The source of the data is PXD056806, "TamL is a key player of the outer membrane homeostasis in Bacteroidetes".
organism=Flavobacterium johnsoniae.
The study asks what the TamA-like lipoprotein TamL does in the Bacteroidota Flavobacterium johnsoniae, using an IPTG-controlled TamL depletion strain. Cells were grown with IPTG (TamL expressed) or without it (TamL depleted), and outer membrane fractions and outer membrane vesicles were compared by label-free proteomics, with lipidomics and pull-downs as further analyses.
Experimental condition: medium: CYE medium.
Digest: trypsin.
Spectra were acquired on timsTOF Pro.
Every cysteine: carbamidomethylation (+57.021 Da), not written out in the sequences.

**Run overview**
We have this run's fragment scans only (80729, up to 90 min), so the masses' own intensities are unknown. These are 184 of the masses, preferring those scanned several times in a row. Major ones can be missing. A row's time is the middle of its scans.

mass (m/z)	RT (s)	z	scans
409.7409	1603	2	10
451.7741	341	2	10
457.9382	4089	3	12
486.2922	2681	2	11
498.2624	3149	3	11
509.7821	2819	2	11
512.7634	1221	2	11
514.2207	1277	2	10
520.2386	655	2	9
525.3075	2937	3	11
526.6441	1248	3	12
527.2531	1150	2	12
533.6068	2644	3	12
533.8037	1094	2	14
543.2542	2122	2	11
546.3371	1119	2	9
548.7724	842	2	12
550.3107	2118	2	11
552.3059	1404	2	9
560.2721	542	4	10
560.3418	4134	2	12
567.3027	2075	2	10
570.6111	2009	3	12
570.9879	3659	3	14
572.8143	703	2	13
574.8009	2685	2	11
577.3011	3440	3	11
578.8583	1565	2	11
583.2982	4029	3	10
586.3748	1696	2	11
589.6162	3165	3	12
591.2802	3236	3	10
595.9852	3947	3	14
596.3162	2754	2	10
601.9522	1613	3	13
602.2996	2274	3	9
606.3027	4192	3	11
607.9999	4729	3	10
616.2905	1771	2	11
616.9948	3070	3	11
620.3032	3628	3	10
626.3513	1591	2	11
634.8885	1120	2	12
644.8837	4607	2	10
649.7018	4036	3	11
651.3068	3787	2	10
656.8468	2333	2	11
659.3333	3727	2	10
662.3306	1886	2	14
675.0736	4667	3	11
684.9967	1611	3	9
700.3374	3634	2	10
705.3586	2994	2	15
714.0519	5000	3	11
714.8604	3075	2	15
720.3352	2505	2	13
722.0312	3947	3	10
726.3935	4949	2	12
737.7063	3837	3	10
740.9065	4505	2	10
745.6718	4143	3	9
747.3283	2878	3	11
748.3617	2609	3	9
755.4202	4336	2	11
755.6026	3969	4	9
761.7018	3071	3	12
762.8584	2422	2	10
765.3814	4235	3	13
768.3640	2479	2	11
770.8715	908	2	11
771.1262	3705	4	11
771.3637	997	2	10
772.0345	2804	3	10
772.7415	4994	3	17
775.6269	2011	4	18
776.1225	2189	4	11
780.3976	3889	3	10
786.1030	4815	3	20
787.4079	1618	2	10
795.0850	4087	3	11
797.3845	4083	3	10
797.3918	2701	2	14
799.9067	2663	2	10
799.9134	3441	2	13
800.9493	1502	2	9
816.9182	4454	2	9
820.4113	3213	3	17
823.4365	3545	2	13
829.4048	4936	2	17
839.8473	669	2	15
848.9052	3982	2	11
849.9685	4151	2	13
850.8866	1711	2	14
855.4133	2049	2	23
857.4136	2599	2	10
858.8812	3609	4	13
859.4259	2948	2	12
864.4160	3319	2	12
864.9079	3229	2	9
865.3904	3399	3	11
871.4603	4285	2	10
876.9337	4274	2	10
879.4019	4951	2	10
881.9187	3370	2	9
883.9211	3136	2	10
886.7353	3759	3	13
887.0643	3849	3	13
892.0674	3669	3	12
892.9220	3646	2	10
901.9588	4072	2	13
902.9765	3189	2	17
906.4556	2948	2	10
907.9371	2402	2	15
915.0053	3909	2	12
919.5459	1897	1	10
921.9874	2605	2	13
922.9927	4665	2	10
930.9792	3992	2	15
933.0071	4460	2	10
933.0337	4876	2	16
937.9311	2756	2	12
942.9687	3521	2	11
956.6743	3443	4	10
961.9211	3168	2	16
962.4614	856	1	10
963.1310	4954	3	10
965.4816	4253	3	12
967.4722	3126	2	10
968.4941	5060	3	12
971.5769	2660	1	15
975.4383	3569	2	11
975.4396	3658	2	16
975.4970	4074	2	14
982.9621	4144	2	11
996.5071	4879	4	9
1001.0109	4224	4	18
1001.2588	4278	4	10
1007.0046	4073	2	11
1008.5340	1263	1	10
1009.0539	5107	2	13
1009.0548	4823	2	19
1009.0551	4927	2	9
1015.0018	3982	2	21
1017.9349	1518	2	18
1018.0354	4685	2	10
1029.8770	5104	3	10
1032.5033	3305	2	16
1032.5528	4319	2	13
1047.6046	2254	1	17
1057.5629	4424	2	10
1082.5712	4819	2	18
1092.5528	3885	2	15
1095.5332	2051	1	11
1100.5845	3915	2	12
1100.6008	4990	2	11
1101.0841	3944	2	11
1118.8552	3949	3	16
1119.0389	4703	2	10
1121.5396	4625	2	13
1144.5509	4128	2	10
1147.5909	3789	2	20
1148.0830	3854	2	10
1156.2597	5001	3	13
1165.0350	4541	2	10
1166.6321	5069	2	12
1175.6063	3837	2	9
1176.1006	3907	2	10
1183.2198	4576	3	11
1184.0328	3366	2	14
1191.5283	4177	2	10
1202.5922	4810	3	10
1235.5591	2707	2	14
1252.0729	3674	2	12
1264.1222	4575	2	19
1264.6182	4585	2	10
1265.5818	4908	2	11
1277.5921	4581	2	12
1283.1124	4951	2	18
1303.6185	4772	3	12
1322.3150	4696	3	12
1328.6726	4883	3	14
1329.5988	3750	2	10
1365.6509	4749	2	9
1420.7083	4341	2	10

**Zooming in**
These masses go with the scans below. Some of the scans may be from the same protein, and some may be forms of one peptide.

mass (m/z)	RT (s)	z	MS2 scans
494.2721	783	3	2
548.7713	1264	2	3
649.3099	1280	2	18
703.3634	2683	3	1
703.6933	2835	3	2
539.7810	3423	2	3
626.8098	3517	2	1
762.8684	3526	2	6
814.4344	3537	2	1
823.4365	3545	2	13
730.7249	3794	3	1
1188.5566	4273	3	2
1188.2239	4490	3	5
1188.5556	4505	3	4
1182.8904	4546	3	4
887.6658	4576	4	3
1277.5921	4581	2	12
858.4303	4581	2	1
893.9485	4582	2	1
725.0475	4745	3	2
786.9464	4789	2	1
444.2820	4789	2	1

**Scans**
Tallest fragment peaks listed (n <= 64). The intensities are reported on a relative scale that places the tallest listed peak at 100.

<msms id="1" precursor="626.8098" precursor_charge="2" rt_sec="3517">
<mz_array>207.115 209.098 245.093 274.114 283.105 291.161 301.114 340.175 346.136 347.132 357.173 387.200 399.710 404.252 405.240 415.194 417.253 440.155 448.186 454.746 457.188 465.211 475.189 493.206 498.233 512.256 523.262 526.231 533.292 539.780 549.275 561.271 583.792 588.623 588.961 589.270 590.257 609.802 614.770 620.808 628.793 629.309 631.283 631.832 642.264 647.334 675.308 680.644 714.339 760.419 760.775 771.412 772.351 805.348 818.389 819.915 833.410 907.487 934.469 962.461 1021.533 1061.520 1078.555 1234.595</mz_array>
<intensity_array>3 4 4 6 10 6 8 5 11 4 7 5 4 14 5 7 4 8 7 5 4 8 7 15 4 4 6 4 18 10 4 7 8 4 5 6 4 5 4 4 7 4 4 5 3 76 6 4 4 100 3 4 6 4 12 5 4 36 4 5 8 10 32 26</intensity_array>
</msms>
Identified fragments:
* 291.161 = y_3
* 404.252 = y_4
* 533.292 = y_5
* 647.334 = y_6
* 760.419 = y_7
* 907.487 = y_8
* 1021.533 = y_9
* 1078.555 = y_10
* 539.780 = y_10^2
* 346.136 = b_4
* 493.206 = b_5
* 962.461 = b_9
* 1061.520 = y_10-NH3
* 475.189 = b_5-H2O
* 589.270 = b_6-NH3
* 465.211 = a_5
* 934.469 = a_9
Interpretation: SSGNFLNELSGK [secure, 99%]
Source protein: SusC-like TonB-dependent receptor (Fjoh_0403, A5FMY7)

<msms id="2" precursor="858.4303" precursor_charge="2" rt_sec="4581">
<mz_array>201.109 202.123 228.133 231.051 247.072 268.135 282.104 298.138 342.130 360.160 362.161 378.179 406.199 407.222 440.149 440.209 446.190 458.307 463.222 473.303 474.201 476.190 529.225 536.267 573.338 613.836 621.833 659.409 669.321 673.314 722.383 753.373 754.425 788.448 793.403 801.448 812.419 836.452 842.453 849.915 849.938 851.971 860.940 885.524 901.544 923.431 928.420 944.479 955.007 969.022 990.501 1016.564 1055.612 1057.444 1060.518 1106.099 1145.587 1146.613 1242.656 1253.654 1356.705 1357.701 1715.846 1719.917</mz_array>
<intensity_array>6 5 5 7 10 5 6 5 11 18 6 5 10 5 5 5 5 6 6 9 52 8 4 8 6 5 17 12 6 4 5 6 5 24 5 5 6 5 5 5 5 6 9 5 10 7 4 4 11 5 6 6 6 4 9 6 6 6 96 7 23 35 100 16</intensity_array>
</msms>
Identified fragments:
* 473.303 = y_4
* 659.409 = y_6
* 788.448 = y_7
* 901.544 = y_8
* 1016.564 = y_9
* 1145.587 = y_10
* 1242.656 = y_11
* 621.833 = y_11^2
* 1356.705 = y_12
* 247.072 = b_2
* 360.160 = b_3
* 474.201 = b_4
* 928.420 = b_8
* 1057.444 = b_9
* 849.915 = prec-NH3^2
* 1715.846 = prec
* 228.133 = IN internal
* 342.130 = PED internal
* 1357.701 = y_12 isotope
Interpretation: MDINPEDIESVNVLK [secure, 99%]
Source protein: SusC-like TonB-dependent receptor (Fjoh_0403, A5FMY7)

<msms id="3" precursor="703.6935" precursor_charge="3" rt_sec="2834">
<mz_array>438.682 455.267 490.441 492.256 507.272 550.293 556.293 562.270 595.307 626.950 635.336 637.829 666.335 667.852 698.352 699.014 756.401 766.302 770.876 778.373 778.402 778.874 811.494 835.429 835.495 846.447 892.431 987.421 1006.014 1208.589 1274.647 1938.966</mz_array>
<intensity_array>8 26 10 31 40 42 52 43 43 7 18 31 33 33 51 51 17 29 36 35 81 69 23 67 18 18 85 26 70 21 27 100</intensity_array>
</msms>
Identified fragments:
* 778.402 = y_8
* 835.429 = y_9
* 778.373 = y_15^2
* 1938.966 = y_19
* 507.272 = b_10^2
* 1274.647 = b_12
* 637.829 = b_12^2
* 666.335 = b_13^2
Interpretation: VAGVNITRN(+0.98)SNFGGSTSAISR [favoured, 70%]; VAGVN(+0.98)ITRNSNFGGSTSAISR [outside chance, 5%]; VAGVNITRNSN(+0.98)FGGSTSAISR [outside chance, 5%]
Source protein: SusC-like TonB-dependent receptor (Fjoh_0403, A5FMY7)

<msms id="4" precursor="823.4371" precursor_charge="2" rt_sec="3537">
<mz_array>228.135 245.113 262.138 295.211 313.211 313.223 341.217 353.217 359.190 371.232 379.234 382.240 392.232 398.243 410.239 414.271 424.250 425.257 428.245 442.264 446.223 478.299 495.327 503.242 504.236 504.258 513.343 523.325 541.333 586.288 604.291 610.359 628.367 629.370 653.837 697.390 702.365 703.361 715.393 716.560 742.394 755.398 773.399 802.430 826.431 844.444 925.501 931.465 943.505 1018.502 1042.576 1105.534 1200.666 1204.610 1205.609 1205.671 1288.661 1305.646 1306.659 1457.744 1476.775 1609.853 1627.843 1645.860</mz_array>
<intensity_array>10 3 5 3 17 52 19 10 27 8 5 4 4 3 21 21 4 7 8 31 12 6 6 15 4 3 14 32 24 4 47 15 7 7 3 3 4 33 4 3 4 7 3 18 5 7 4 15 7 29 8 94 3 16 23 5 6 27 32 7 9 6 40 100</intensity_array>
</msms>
Identified fragments:
* 262.138 = y_2
* 359.190 = y_3
* 446.223 = y_4
* 503.242 = y_5
* 604.291 = y_6
* 703.361 = y_7
* 802.430 = y_8
* 931.465 = y_9
* 1018.502 = y_10
* 1105.534 = y_11
* 1204.610 = y_12
* 1305.646 = y_13
* 228.135 = b_3
* 341.217 = b_4
* 442.264 = b_5
* 541.333 = b_6
* 628.367 = b_7
* 715.393 = b_8
* 844.444 = b_9
* 943.505 = b_10
* 1042.576 = b_11
* 245.113 = y_2-NH3
* 586.288 = y_6-H2O
* 1457.744 = y_15-H2O
* 424.250 = b_5-H2O
* 523.325 = b_6-H2O
* 610.359 = b_7-H2O
* 697.390 = b_8-H2O
* 826.431 = b_9-H2O
* 925.501 = b_10-H2O
* 313.223 = a_4
* 414.271 = a_5
* 1645.860 = prec
* 1205.609 = y_12 isotope
* 1306.659 = y_13 isotope
Interpretation: GLGITVSSEVVTGSPDK [secure, 99%]
Source protein: SusC-like TonB-dependent receptor (Fjoh_0403, A5FMY7)

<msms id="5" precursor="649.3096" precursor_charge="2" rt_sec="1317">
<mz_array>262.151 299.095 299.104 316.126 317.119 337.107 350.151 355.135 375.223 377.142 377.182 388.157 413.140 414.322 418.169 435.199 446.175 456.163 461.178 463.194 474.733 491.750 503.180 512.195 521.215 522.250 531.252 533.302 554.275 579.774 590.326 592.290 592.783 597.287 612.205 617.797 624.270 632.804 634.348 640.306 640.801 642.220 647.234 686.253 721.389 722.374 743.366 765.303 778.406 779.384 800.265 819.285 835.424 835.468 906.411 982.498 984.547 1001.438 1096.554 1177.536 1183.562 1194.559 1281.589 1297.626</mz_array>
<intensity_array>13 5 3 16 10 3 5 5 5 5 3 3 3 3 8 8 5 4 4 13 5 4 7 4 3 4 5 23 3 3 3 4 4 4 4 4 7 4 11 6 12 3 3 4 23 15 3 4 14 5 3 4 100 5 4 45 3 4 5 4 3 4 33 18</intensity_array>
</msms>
Identified fragments:
* 262.151 = y_2
* 533.302 = y_5
* 634.348 = y_6
* 721.389 = y_7
* 778.406 = y_8
* 835.424 = y_9
* 982.498 = y_10
* 491.750 = y_10^2
* 1096.554 = y_11
* 1183.562 = y_12
* 592.290 = y_12^2
* 316.126 = b_3
* 463.194 = b_4
* 765.303 = b_8
* 299.095 = b_3-NH3
* 446.175 = b_4-NH3
* 503.180 = b_5-NH3
* 647.234 = b_7-NH3
* 435.199 = a_4
* 640.306 = prec-H2O^2
* 640.801 = prec-NH3^2
Interpretation: NSNFGGSTSAISR [secure, 99%]
Source protein: SusC-like TonB-dependent receptor (Fjoh_0403, A5FMY7)

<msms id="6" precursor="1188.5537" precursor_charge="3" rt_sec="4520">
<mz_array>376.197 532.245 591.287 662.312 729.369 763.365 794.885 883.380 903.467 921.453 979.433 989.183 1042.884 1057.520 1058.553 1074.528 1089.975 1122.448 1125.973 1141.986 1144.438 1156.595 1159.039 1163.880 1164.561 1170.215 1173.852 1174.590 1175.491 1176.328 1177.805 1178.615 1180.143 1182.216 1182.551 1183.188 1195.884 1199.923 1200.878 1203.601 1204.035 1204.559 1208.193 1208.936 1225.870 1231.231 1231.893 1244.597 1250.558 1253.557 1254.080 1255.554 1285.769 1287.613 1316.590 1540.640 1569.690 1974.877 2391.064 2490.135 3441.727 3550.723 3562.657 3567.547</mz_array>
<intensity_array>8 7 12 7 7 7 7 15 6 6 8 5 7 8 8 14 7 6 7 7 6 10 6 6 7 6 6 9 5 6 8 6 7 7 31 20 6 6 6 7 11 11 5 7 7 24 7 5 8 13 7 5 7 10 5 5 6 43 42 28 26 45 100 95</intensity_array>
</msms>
Identified fragments:
* 376.197 = y_4
* 591.287 = y_6
* 662.312 = y_7
* 763.365 = y_8
* 921.453 = y_10
* 1974.877 = y_20
* 2391.064 = y_24
* 2490.135 = y_25
* 1074.528 = b_10
* 979.433 = y_20-NH3^2
* 1182.551 = prec-H2O^3
Interpretation: AIGQSN(+0.98)EM(+15.99)LIVIDGMPINNGNNTNDGTTAQSSGGR [outside chance, 30%]; AIGQ(+0.98)SNEM(+15.99)LIVIDGMPINNGNNTNDGTTAQSSGGR [outside chance, 20%]; AIGQSNEM(+15.99)LIVIDGMPINNGNNTNDGTTAQSSGGR with an M+1 precursor [outside chance, 10%]
Source protein: SusC-like TonB-dependent receptor (Fjoh_0403, A5FMY7), if the peptide is right

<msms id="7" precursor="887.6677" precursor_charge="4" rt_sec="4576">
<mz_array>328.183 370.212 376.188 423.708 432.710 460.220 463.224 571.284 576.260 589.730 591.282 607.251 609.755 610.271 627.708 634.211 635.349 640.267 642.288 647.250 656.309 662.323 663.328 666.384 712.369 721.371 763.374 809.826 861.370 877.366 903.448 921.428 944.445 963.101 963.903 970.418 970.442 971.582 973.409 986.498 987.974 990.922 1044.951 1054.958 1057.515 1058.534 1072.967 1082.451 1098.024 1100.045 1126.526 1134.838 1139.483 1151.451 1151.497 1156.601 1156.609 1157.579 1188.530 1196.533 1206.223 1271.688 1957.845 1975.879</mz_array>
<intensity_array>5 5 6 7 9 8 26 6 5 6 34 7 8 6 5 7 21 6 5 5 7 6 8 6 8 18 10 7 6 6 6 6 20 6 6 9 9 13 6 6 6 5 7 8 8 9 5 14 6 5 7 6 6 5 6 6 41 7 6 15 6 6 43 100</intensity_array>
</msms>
Identified fragments:
* 376.188 = y_4
* 463.224 = y_5
* 591.282 = y_6
* 662.323 = y_7
* 763.374 = y_8
* 432.710 = y_9^2
* 921.428 = y_10
* 1151.497 = y_12
* 576.260 = y_12^2
* 1975.879 = y_20
* 1082.451 = y_22^2
* 1196.533 = y_24^2
* 370.212 = b_4
* 571.284 = b_6
* 944.445 = b_9
* 1057.515 = b_10
* 1156.601 = b_11
* 423.708 = y_9-H2O^2
* 1957.845 = y_20-H2O
* 1044.951 = y_21-H2O^2
Interpretation: AIGQSNEMLIVIDGMPINNGNNTN(+0.98)DGTTAQSSGGR [uncertain, 40%]; AIGQSNEMLIVIDGMPINN(+0.98)GNNTNDGTTAQSSGGR [outside chance, 25%]; AIGQSNEMLIVIDGMPINNGNN(+0.98)TNDGTTAQSSGGR [outside chance, 5%]; AIGQSNEMLIVIDGMPIN(+0.98)NGNNTNDGTTAQSSGGR [outside chance, 5%]
Source protein: SusC-like TonB-dependent receptor (Fjoh_0403, A5FMY7), if the peptide is right

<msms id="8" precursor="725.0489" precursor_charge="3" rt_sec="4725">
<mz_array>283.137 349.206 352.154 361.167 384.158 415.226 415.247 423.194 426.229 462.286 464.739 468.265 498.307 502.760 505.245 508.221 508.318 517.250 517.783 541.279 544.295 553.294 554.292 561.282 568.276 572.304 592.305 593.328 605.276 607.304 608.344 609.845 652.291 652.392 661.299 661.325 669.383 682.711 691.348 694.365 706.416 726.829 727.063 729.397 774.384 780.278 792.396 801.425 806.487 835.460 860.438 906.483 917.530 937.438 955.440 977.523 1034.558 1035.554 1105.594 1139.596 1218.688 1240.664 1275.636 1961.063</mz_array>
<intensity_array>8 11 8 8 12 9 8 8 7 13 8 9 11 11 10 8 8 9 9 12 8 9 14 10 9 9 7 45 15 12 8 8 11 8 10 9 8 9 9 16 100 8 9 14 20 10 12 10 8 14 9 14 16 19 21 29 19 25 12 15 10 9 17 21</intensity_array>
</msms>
Identified fragments:
* 349.206 = y_3
* 462.286 = y_4
* 593.328 = y_5
* 706.416 = y_6
* 977.523 = y_9
* 1034.558 = y_10
* 517.783 = y_10^2
* 1105.594 = y_11
* 553.294 = y_11^2
* 1218.688 = y_12
* 609.845 = y_12^2
* 801.425 = y_15^2
* 572.304 = b_7
* 792.396 = b_9
* 955.440 = b_10
* 544.295 = y_11-H2O^2
* 283.137 = b_4-H2O
* 554.292 = b_7-H2O
* 774.384 = b_9-H2O
* 937.438 = b_10-H2O
* 384.158 = YGY internal
Interpretation: GATASALYGYLAGN(+0.98)GVLMITTK [probable, 85%]
Source protein: SusC-like TonB-dependent receptor (Fjoh_0403, A5FMY7)

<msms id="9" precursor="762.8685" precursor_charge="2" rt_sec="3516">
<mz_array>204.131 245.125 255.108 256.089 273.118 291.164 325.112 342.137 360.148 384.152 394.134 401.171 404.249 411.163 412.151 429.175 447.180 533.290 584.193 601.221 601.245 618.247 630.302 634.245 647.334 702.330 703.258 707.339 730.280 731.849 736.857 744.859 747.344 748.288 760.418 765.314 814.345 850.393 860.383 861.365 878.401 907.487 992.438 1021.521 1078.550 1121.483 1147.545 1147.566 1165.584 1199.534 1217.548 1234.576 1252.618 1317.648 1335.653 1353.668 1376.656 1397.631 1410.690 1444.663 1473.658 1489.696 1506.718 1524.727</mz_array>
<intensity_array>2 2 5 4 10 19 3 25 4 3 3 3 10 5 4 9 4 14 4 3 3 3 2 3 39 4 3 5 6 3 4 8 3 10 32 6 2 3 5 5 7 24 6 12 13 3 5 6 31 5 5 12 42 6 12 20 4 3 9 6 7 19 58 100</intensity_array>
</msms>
Against scan 1, this peptide measures about 272.12 Da heavier. Recurring here: that scan's y_3, y_4, y_5, y_6, y_7, y_8, y_9 and y_10. Shifted by that mass: scan 1's b_4 to 618.247 (b_7 here), b_5 to 765.314 (b_8 here), b_9 to 1234.576 (b_12 here).
Identified fragments:
* 204.131 = y_2
* 291.164 = y_3
* 404.249 = y_4
* 533.290 = y_5
* 647.334 = y_6
* 760.418 = y_7
* 907.487 = y_8
* 1021.521 = y_9
* 1078.550 = y_10
* 1165.584 = y_11
* 1252.618 = y_12
* 1353.668 = y_13
* 1410.690 = y_14
* 273.118 = b_3
* 360.148 = b_4
* 447.180 = b_5
* 618.247 = b_7
* 765.314 = b_8
* 878.401 = b_9
* 992.438 = b_10
* 1121.483 = b_11
* 1234.576 = b_12
* 630.302 = y_6-NH3
* 1147.566 = y_11-H2O
* 1335.653 = y_13-H2O
* 255.108 = b_3-H2O
* 256.089 = b_3-NH3
* 342.137 = b_4-H2O
* 429.175 = b_5-H2O
* 601.221 = b_7-NH3
* 748.288 = b_8-NH3
* 860.383 = b_9-H2O
* 861.365 = b_9-NH3
* 1217.548 = b_12-NH3
* 245.125 = a_3
* 1524.727 = prec
Interpretation: NGTSSGNFLNELSGK [secure, 99%]
Source protein: SusC-like TonB-dependent receptor (Fjoh_0403, A5FMY7)

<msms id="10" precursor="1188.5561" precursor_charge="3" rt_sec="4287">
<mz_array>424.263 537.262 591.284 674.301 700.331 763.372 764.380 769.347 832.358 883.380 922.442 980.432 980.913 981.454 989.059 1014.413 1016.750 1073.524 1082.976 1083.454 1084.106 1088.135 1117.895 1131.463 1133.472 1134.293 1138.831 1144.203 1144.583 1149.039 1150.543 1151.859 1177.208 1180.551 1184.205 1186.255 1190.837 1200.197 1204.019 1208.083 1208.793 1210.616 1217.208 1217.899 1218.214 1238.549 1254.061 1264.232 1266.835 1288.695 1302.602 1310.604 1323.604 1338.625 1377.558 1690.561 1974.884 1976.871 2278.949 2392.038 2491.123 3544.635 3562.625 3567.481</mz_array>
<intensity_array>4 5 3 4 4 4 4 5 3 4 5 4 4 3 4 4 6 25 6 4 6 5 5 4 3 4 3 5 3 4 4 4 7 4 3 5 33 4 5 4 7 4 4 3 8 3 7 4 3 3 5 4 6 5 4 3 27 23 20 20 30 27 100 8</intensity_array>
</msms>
Identified fragments:
* 591.284 = y_6
* 763.372 = y_8
* 883.380 = y_18^2
* 2278.949 = y_23
* 2392.038 = y_24
* 2491.123 = y_25
* 1302.602 = y_26^2
* 700.331 = b_7
* 1073.524 = b_10
* 1133.472 = y_12-NH3
* 674.301 = y_14-H2O^2
* 1131.463 = y_23-NH3^2
Interpretation: AIGQSNEM(+15.99)LIVIDGMPINN(+0.98)GNNTNDGTTAQSSGGR [outside chance, 25%]
Source protein: SusC-like TonB-dependent receptor (Fjoh_0403, A5FMY7), if the peptide is right

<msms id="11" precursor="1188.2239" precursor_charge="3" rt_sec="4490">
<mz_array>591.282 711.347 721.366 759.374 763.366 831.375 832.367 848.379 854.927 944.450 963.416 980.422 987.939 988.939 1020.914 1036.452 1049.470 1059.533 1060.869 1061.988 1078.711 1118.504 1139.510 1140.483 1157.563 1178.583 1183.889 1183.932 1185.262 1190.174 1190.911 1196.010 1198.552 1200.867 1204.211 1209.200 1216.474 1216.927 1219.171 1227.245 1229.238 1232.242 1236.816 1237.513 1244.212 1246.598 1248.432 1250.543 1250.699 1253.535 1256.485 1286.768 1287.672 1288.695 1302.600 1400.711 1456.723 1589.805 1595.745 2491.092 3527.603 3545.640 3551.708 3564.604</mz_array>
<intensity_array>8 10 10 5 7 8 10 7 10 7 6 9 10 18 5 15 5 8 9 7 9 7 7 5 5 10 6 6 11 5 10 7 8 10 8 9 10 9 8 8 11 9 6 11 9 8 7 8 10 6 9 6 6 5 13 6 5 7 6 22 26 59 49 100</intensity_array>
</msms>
Identified fragments:
* 591.282 = y_6
* 763.366 = y_8
* 1036.452 = y_11
* 987.939 = y_20^2
* 831.375 = b_8
* 944.450 = b_9
Interpretation: AIGQSNEMLIVIDGM(+15.99)PINNGNNTNDGTTAQSSGGR [uncertain, 55%]
Source protein: SusC-like TonB-dependent receptor (Fjoh_0403, A5FMY7), if the peptide is right

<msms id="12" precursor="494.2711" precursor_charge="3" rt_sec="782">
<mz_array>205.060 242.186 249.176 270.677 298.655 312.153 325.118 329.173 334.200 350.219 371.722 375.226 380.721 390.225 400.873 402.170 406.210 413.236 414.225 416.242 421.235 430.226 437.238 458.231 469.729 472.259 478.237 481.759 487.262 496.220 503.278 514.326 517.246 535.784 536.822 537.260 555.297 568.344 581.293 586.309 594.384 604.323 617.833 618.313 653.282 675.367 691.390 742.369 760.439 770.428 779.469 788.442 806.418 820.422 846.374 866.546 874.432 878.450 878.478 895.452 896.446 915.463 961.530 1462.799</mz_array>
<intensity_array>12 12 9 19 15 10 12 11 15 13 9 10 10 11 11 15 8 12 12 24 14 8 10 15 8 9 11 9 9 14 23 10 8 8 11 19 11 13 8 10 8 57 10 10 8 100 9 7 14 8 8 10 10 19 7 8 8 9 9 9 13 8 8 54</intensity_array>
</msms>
Identified fragments:
* 375.226 = y_3
* 503.278 = y_4
* 604.323 = y_5
* 675.367 = y_6
* 895.452 = y_8
* 618.313 = b_11^2
* 586.309 = y_5-H2O
* 820.422 = y_7-H2O
* 568.344 = b_5-H2O
* 788.442 = b_7-H2O
Interpretation: EKKSLGYATQEVK [secure, 99%]
Source protein: SusC-like TonB-dependent receptor (Fjoh_0403, A5FMY7)

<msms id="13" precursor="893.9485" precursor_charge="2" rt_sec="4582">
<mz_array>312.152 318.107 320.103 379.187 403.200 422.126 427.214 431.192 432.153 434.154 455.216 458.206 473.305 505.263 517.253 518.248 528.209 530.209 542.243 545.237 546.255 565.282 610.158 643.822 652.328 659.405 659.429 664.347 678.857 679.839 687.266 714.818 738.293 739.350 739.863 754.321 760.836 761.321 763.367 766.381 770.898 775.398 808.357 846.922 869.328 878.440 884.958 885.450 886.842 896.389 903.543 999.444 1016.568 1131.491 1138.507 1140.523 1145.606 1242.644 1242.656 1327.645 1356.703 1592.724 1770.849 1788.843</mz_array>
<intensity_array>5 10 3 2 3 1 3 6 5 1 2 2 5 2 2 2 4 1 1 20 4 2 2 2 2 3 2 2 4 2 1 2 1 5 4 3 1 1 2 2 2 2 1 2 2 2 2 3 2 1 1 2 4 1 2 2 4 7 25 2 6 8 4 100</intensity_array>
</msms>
Compared with scan 2, this peptide measures about 71.04 Da heavier. Recurring here: scan 2's y_4, y_6, y_9, y_10, y_11 and y_12. Shifted by that mass: that scan's b_2 to 318.107 (b_3 here), b_3 to 431.192 (b_4 here), b_4 to 545.237 (b_5 here), b_8 to 999.444 (b_9 here).
Identified fragments:
* 473.305 = y_4
* 659.405 = y_6
* 1016.568 = y_9
* 1145.606 = y_10
* 1242.656 = y_11
* 1356.703 = y_12
* 678.857 = y_12^2
* 318.107 = b_3
* 431.192 = b_4
* 545.237 = b_5
* 999.444 = b_9
* 528.209 = b_5-NH3
* 754.321 = b_7-NH3
* 869.328 = b_8-NH3
* 403.200 = a_4
* 884.958 = prec-H2O^2
* 885.450 = prec-NH3^2
* 455.216 = PEDI internal
Interpretation: AMDINPEDIESVNVLK [secure, 99%]
Source protein: SusC-like TonB-dependent receptor (Fjoh_0403, A5FMY7)

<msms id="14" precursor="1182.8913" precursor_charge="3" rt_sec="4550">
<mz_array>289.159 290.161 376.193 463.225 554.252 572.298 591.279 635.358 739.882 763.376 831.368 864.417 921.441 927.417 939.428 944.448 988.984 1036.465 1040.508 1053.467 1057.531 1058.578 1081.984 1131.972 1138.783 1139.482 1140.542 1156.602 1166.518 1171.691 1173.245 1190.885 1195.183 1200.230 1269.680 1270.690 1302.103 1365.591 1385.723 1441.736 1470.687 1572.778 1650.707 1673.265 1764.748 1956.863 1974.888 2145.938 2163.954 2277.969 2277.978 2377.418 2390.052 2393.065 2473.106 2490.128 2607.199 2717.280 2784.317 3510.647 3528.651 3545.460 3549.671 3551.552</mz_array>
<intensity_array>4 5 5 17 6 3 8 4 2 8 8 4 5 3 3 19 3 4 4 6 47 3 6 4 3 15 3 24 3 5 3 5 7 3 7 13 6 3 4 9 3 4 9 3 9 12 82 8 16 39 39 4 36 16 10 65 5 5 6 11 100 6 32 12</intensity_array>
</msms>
Identified fragments:
* 289.159 = y_3
* 376.193 = y_4
* 463.225 = y_5
* 591.279 = y_6
* 763.376 = y_8
* 864.417 = y_9
* 921.441 = y_10
* 1036.465 = y_11
* 1365.591 = y_14
* 1650.707 = y_17
* 1764.748 = y_18
* 939.428 = y_19^2
* 1974.888 = y_20
* 1053.467 = y_21^2
* 1081.984 = y_22^2
* 2277.978 = y_23
* 1139.482 = y_23^2
* 2490.128 = y_25
* 1302.103 = y_26^2
* 831.368 = b_8
* 944.448 = b_9
* 1057.531 = b_10
* 1156.602 = b_11
* 1269.680 = b_12
* 1441.736 = b_14
* 1572.778 = b_15
* 2784.317 = b_27
* 1956.863 = y_20-H2O
* 2145.938 = y_22-NH3
* 2473.106 = y_25-NH3
* 1673.265 = y_33-NH3^2
* 554.252 = b_6-NH3
* 927.417 = b_9-NH3
* 1040.508 = b_10-NH3
Interpretation: AIGQSNEMLIVIDGMPINNGNNTNDGTTAQSSGGR [secure, 99%]
Source protein: SusC-like TonB-dependent receptor (Fjoh_0403, A5FMY7)

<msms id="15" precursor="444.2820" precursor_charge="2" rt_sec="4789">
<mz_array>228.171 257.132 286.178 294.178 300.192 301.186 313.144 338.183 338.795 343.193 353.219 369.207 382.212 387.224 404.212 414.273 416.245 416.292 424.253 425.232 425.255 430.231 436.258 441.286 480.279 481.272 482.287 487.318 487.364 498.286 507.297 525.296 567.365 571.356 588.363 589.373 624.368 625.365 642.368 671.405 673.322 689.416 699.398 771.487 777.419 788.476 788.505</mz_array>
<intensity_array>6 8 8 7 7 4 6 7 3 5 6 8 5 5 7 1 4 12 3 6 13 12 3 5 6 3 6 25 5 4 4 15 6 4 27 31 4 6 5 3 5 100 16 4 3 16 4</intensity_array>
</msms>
Identified fragments:
* 416.292 = y_4
* 487.318 = y_5
* 588.363 = y_6
* 689.416 = y_7
* 788.476 = y_8
* 300.192 = b_3
* 642.368 = b_7
* 286.178 = y_3-NH3
* 571.356 = y_6-NH3
* 671.405 = y_7-H2O
* 624.368 = b_7-H2O
* 343.193 = TALG internal
Interpretation: VVTTALGVK [secure, 99%]
Source protein: SusC-like TonB-dependent receptor (Fjoh_0403, A5FMY7)

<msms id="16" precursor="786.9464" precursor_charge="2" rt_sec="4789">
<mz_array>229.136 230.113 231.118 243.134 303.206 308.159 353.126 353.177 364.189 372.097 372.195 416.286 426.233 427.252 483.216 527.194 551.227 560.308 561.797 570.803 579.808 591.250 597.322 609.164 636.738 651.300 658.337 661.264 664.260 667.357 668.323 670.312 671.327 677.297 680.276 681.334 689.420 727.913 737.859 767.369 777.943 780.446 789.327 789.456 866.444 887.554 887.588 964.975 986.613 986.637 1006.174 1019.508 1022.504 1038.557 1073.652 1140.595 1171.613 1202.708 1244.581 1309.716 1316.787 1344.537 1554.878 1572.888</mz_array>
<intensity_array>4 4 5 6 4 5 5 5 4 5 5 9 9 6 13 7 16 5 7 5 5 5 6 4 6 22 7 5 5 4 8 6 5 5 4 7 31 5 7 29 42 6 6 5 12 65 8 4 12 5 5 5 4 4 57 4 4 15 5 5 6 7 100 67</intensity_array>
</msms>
Identified fragments:
* 303.206 = y_3
* 416.286 = y_4
* 689.420 = y_7
* 887.554 = y_9
* 986.613 = y_10
* 1073.652 = y_11
* 1202.708 = y_12
* 353.177 = b_3-H2O
* 483.216 = b_4-NH3
* 668.323 = b_6-H2O
* 1309.716 = b_13-H2O
* 230.113 = a_2
* 777.943 = prec-H2O^2
* 1572.888 = prec
Interpretation: QELESVVVTTALGVK [secure, 99%]
Source protein: SusC-like TonB-dependent receptor (Fjoh_0403, A5FMY7)

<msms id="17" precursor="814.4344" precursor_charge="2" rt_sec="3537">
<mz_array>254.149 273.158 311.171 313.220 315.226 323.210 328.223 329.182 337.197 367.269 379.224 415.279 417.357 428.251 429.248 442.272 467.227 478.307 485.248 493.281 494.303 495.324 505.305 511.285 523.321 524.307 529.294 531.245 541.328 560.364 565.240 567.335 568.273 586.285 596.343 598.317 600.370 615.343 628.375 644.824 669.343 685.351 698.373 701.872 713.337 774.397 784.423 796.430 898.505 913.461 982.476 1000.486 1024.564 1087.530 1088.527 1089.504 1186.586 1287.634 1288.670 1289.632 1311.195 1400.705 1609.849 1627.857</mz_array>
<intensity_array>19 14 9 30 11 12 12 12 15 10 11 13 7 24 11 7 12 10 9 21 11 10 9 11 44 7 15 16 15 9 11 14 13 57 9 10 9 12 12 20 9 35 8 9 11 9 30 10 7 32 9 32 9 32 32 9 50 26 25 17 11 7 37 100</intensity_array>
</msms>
Identified fragments:
* 586.285 = y_6
* 685.351 = y_7
* 784.423 = y_8
* 913.461 = y_9
* 1000.486 = y_10
* 1087.530 = y_11
* 1186.586 = y_12
* 1287.634 = y_13
* 1400.705 = y_14
* 442.272 = b_5
* 541.328 = b_6
* 628.375 = b_7
* 467.227 = y_5-H2O
* 568.273 = y_6-H2O
* 982.476 = y_10-H2O
* 323.210 = b_4-H2O
* 523.321 = b_6-H2O
* 1024.564 = b_11-H2O
* 600.370 = a_7
* 1627.857 = prec
* 1088.527 = y_11 isotope
Interpretation: GLGITVSSEVVTGS(-18.01)PDK [outside chance, 30%]; GLGITVSSEVVT(-18.01)GSPDK [outside chance, 30%]; GLGITVSSEVVTGSPD(-18.01)K [outside chance, 25%]
Source protein: SusC-like TonB-dependent receptor (Fjoh_0403, A5FMY7)

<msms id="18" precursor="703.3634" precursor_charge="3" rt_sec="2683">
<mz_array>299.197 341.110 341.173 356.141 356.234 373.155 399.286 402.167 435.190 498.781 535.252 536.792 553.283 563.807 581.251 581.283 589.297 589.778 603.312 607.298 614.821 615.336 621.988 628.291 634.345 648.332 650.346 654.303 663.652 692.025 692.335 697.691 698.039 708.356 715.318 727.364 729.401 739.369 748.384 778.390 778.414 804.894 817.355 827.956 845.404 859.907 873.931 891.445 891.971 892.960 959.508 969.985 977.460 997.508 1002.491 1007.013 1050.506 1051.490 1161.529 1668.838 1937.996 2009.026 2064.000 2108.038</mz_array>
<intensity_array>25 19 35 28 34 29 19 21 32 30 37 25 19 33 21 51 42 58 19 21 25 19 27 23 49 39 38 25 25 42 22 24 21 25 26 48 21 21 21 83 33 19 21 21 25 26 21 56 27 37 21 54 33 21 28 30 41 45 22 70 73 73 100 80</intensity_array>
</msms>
Identified fragments:
* 634.345 = y_6
* 778.414 = y_8
* 727.364 = y_14^2
* 891.445 = y_17^2
* 1937.996 = y_19
* 2009.026 = y_20
* 563.807 = b_11^2
* 697.691 = prec-NH3^3
Interpretation: VAGVNITRNSNFGGSTSAISR [probable, 90%]
Source protein: SusC-like TonB-dependent receptor (Fjoh_0403, A5FMY7)

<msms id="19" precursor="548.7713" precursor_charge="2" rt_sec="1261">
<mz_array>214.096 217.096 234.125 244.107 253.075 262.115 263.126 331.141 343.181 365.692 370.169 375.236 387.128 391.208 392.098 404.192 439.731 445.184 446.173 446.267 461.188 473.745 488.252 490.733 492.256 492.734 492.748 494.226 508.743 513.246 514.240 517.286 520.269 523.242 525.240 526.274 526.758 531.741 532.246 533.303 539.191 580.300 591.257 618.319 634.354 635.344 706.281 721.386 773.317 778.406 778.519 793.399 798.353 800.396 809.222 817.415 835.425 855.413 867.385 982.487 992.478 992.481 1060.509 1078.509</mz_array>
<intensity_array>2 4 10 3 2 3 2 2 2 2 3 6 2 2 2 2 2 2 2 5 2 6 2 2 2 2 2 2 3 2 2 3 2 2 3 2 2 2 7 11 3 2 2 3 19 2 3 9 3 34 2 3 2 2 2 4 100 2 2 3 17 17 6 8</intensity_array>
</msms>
Compared with scan 5, the neutral mass is about 201.08 Da lighter. Recurring here: that scan's y_5, y_6, y_7, y_8, y_9 and y_10. Shifted by that mass: that scan's b_4 to 262.115 (b_2 here).
Identified fragments:
* 375.236 = y_3
* 446.267 = y_4
* 533.303 = y_5
* 634.354 = y_6
* 721.386 = y_7
* 778.406 = y_8
* 835.425 = y_9
* 982.487 = y_10
* 262.115 = b_2
* 817.415 = y_9-H2O
* 244.107 = b_2-H2O
* 445.184 = b_5-H2O
* 446.173 = b_5-NH3
* 234.125 = a_2
Interpretation: NFGGSTSAISR [secure, 99%]
Source protein: SusC-like TonB-dependent receptor (Fjoh_0403, A5FMY7)

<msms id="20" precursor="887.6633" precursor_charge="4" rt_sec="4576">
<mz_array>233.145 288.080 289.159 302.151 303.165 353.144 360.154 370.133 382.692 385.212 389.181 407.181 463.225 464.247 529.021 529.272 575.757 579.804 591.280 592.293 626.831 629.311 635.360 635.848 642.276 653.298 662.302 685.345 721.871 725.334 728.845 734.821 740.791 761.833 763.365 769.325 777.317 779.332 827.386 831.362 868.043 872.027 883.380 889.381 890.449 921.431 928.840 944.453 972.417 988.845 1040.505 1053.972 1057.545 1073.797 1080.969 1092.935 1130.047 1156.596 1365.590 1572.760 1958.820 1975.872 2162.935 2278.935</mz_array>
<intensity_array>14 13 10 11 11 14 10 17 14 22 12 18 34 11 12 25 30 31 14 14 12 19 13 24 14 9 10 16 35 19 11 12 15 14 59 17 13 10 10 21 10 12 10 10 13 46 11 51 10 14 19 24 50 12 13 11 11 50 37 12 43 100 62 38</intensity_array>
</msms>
Identified fragments:
* 289.159 = y_3
* 463.225 = y_5
* 591.280 = y_6
* 763.365 = y_8
* 921.431 = y_10
* 575.757 = y_12^2
* 1365.590 = y_14
* 883.380 = y_18^2
* 1975.872 = y_20
* 1053.972 = y_21^2
* 2278.935 = y_23
* 831.362 = b_8
* 944.453 = b_9
* 1057.545 = b_10
* 1156.596 = b_11
* 1572.760 = b_15
* 1958.820 = y_20-NH3
* 1040.505 = b_10-NH3
Interpretation: AIGQSNEMLIVIDGMPINN(+0.98)GNNTNDGTTAQSSGGR [outside chance, 35%]; AIGQSNEMLIVIDGMPINNGN(+0.98)NTNDGTTAQSSGGR [outside chance, 30%]; AIGQSNEMLIVIDGMPINNGNN(+0.98)TNDGTTAQSSGGR [outside chance, 15%]; AIGQSNEMLIVIDGMPIN(+0.98)NGNNTNDGTTAQSSGGR [outside chance, 5%]
Source protein: SusC-like TonB-dependent receptor (Fjoh_0403, A5FMY7)

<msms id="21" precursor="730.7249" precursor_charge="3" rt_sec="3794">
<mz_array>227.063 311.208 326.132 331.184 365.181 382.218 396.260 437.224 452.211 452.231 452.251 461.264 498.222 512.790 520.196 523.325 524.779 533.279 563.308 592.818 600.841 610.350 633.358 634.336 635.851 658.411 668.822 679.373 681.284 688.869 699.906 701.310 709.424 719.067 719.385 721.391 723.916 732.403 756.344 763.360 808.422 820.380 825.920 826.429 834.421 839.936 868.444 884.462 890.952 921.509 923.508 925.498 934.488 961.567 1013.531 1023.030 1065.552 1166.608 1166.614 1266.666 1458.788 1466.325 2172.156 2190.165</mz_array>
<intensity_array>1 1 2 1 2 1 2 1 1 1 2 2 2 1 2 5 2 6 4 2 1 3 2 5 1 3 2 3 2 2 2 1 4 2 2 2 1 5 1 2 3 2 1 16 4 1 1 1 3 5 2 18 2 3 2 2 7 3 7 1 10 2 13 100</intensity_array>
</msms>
Identified fragments: none made
Interpretation: no reliable match

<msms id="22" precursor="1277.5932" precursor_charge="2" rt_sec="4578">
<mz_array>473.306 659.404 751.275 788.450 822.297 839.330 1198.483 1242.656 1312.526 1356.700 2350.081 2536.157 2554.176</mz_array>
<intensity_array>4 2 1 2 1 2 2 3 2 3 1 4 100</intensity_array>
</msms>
Compared with scan 13, the neutral mass is about 767.29 Da heavier. The peaks in common include that scan's y_4, y_6, y_11 and y_12. Shifted by that mass: that scan's b_4 to 1198.483 (b_11 here), b_5 to 1312.526 (b_12 here).
Identified fragments:
* 473.306 = y_4
* 659.404 = y_6
* 788.450 = y_7
* 1242.656 = y_11
* 1356.700 = y_12
* 2350.081 = y_21
* 839.330 = b_8
* 1198.483 = b_11
* 1312.526 = b_12
* 751.275 = b_7-NH3
* 822.297 = b_8-NH3
* 2554.176 = prec
Interpretation: GFDYGNNAMDINPEDIESVNVLK [probable, 90%]
Source protein: SusC-like TonB-dependent receptor (Fjoh_0403, A5FMY7)

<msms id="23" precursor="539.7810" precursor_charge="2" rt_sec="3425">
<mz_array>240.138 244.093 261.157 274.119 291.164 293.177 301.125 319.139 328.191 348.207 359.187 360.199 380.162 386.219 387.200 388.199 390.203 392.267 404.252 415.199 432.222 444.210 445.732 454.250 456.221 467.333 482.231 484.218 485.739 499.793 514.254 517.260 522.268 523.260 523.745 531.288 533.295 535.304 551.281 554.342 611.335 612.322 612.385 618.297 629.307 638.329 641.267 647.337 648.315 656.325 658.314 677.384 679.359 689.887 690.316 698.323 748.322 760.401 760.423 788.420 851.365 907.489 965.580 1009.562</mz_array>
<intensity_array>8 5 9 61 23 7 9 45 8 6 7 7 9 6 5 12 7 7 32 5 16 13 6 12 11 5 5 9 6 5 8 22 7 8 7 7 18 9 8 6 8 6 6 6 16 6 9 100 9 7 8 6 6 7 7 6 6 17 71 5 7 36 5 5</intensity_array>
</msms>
Relative to scan 1, this peptide measures about 174.06 Da lighter. Shared peaks include that scan's y_3, y_4, y_5, y_6, y_7 and y_8. Shifted by that mass: scan 1's b_5 to 319.139 (b_3 here).
Identified fragments:
* 291.164 = y_3
* 404.252 = y_4
* 533.295 = y_5
* 647.337 = y_6
* 760.423 = y_7
* 907.489 = y_8
* 454.250 = y_8^2
* 319.139 = b_3
* 432.222 = b_4
* 445.732 = y_8-NH3^2
* 301.125 = b_3-H2O
* 415.199 = b_4-NH3
* 244.093 = NE internal
* 444.210 = NELS internal
Interpretation: GNFLNELSGK [secure, 99%]
Source protein: SusC-like TonB-dependent receptor (Fjoh_0403, A5FMY7)

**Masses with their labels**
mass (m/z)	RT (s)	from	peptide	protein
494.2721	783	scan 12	EKKSLGYATQEVK	SusC-like TonB-dependent receptor (A5FMY7)
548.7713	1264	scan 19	NFGGSTSAISR	SusC-like TonB-dependent receptor (A5FMY7)
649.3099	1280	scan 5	NSNFGGSTSAISR	SusC-like TonB-dependent receptor (A5FMY7)
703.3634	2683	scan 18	VAGVNITRNSNFGGSTSAISR	SusC-like TonB-dependent receptor (A5FMY7)
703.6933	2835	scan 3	VAGVNITRN(+0.98)SNFGGSTSAISR (site uncertain)	SusC-like TonB-dependent receptor (A5FMY7)
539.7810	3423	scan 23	GNFLNELSGK	SusC-like TonB-dependent receptor (A5FMY7)
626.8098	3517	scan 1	SSGNFLNELSGK	SusC-like TonB-dependent receptor (A5FMY7)
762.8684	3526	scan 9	NGTSSGNFLNELSGK	SusC-like TonB-dependent receptor (A5FMY7)
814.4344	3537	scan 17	GLGITVSSEVVTGS(-18.01)PDK (site uncertain)	SusC-like TonB-dependent receptor (A5FMY7)
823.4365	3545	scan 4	GLGITVSSEVVTGSPDK	SusC-like TonB-dependent receptor (A5FMY7)
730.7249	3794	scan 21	not assigned	-
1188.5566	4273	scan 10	AIGQSNEM(+15.99)LIVIDGMPINN(+0.98)GNNTNDGTTAQSSGGR (only a guess)	SusC-like TonB-dependent receptor (A5FMY7), if the peptide is right
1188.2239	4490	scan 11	AIGQSNEMLIVIDGM(+15.99)PINNGNNTNDGTTAQSSGGR (uncertain)	SusC-like TonB-dependent receptor (A5FMY7), if the peptide is right
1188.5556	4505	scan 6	AIGQSN(+0.98)EM(+15.99)LIVIDGMPINNGNNTNDGTTAQSSGGR (only a guess)	SusC-like TonB-dependent receptor (A5FMY7), if the peptide is right
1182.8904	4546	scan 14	AIGQSNEMLIVIDGMPINNGNNTNDGTTAQSSGGR	SusC-like TonB-dependent receptor (A5FMY7)
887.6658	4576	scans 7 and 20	AIGQSNEMLIVIDGMPINNGNNTN(+0.98)DGTTAQSSGGR (only a guess)	SusC-like TonB-dependent receptor (A5FMY7), if the peptide is right
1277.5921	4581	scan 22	GFDYGNNAMDINPEDIESVNVLK	SusC-like TonB-dependent receptor (A5FMY7)
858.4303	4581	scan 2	MDINPEDIESVNVLK	SusC-like TonB-dependent receptor (A5FMY7)
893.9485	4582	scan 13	AMDINPEDIESVNVLK	SusC-like TonB-dependent receptor (A5FMY7)
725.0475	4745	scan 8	GATASALYGYLAGN(+0.98)GVLMITTK	SusC-like TonB-dependent receptor (A5FMY7)
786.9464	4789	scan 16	QELESVVVTTALGVK	SusC-like TonB-dependent receptor (A5FMY7)
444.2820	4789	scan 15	VVTTALGVK	SusC-like TonB-dependent receptor (A5FMY7)

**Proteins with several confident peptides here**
- Scans 1, 2, 3, 4, 5, 8, 9, 12, 13, 14, 15, 16, 17, 18, 19, 20, 22 and 23: 15 peptides of SusC-like TonB-dependent receptor (Fjoh_0403, A5FMY7). These scans cover residues 99-113, 115-127, 133-168, 172-251 and 258-274 of its 1083 residues. Scans 6, 7, 10 and 11 may belong here too.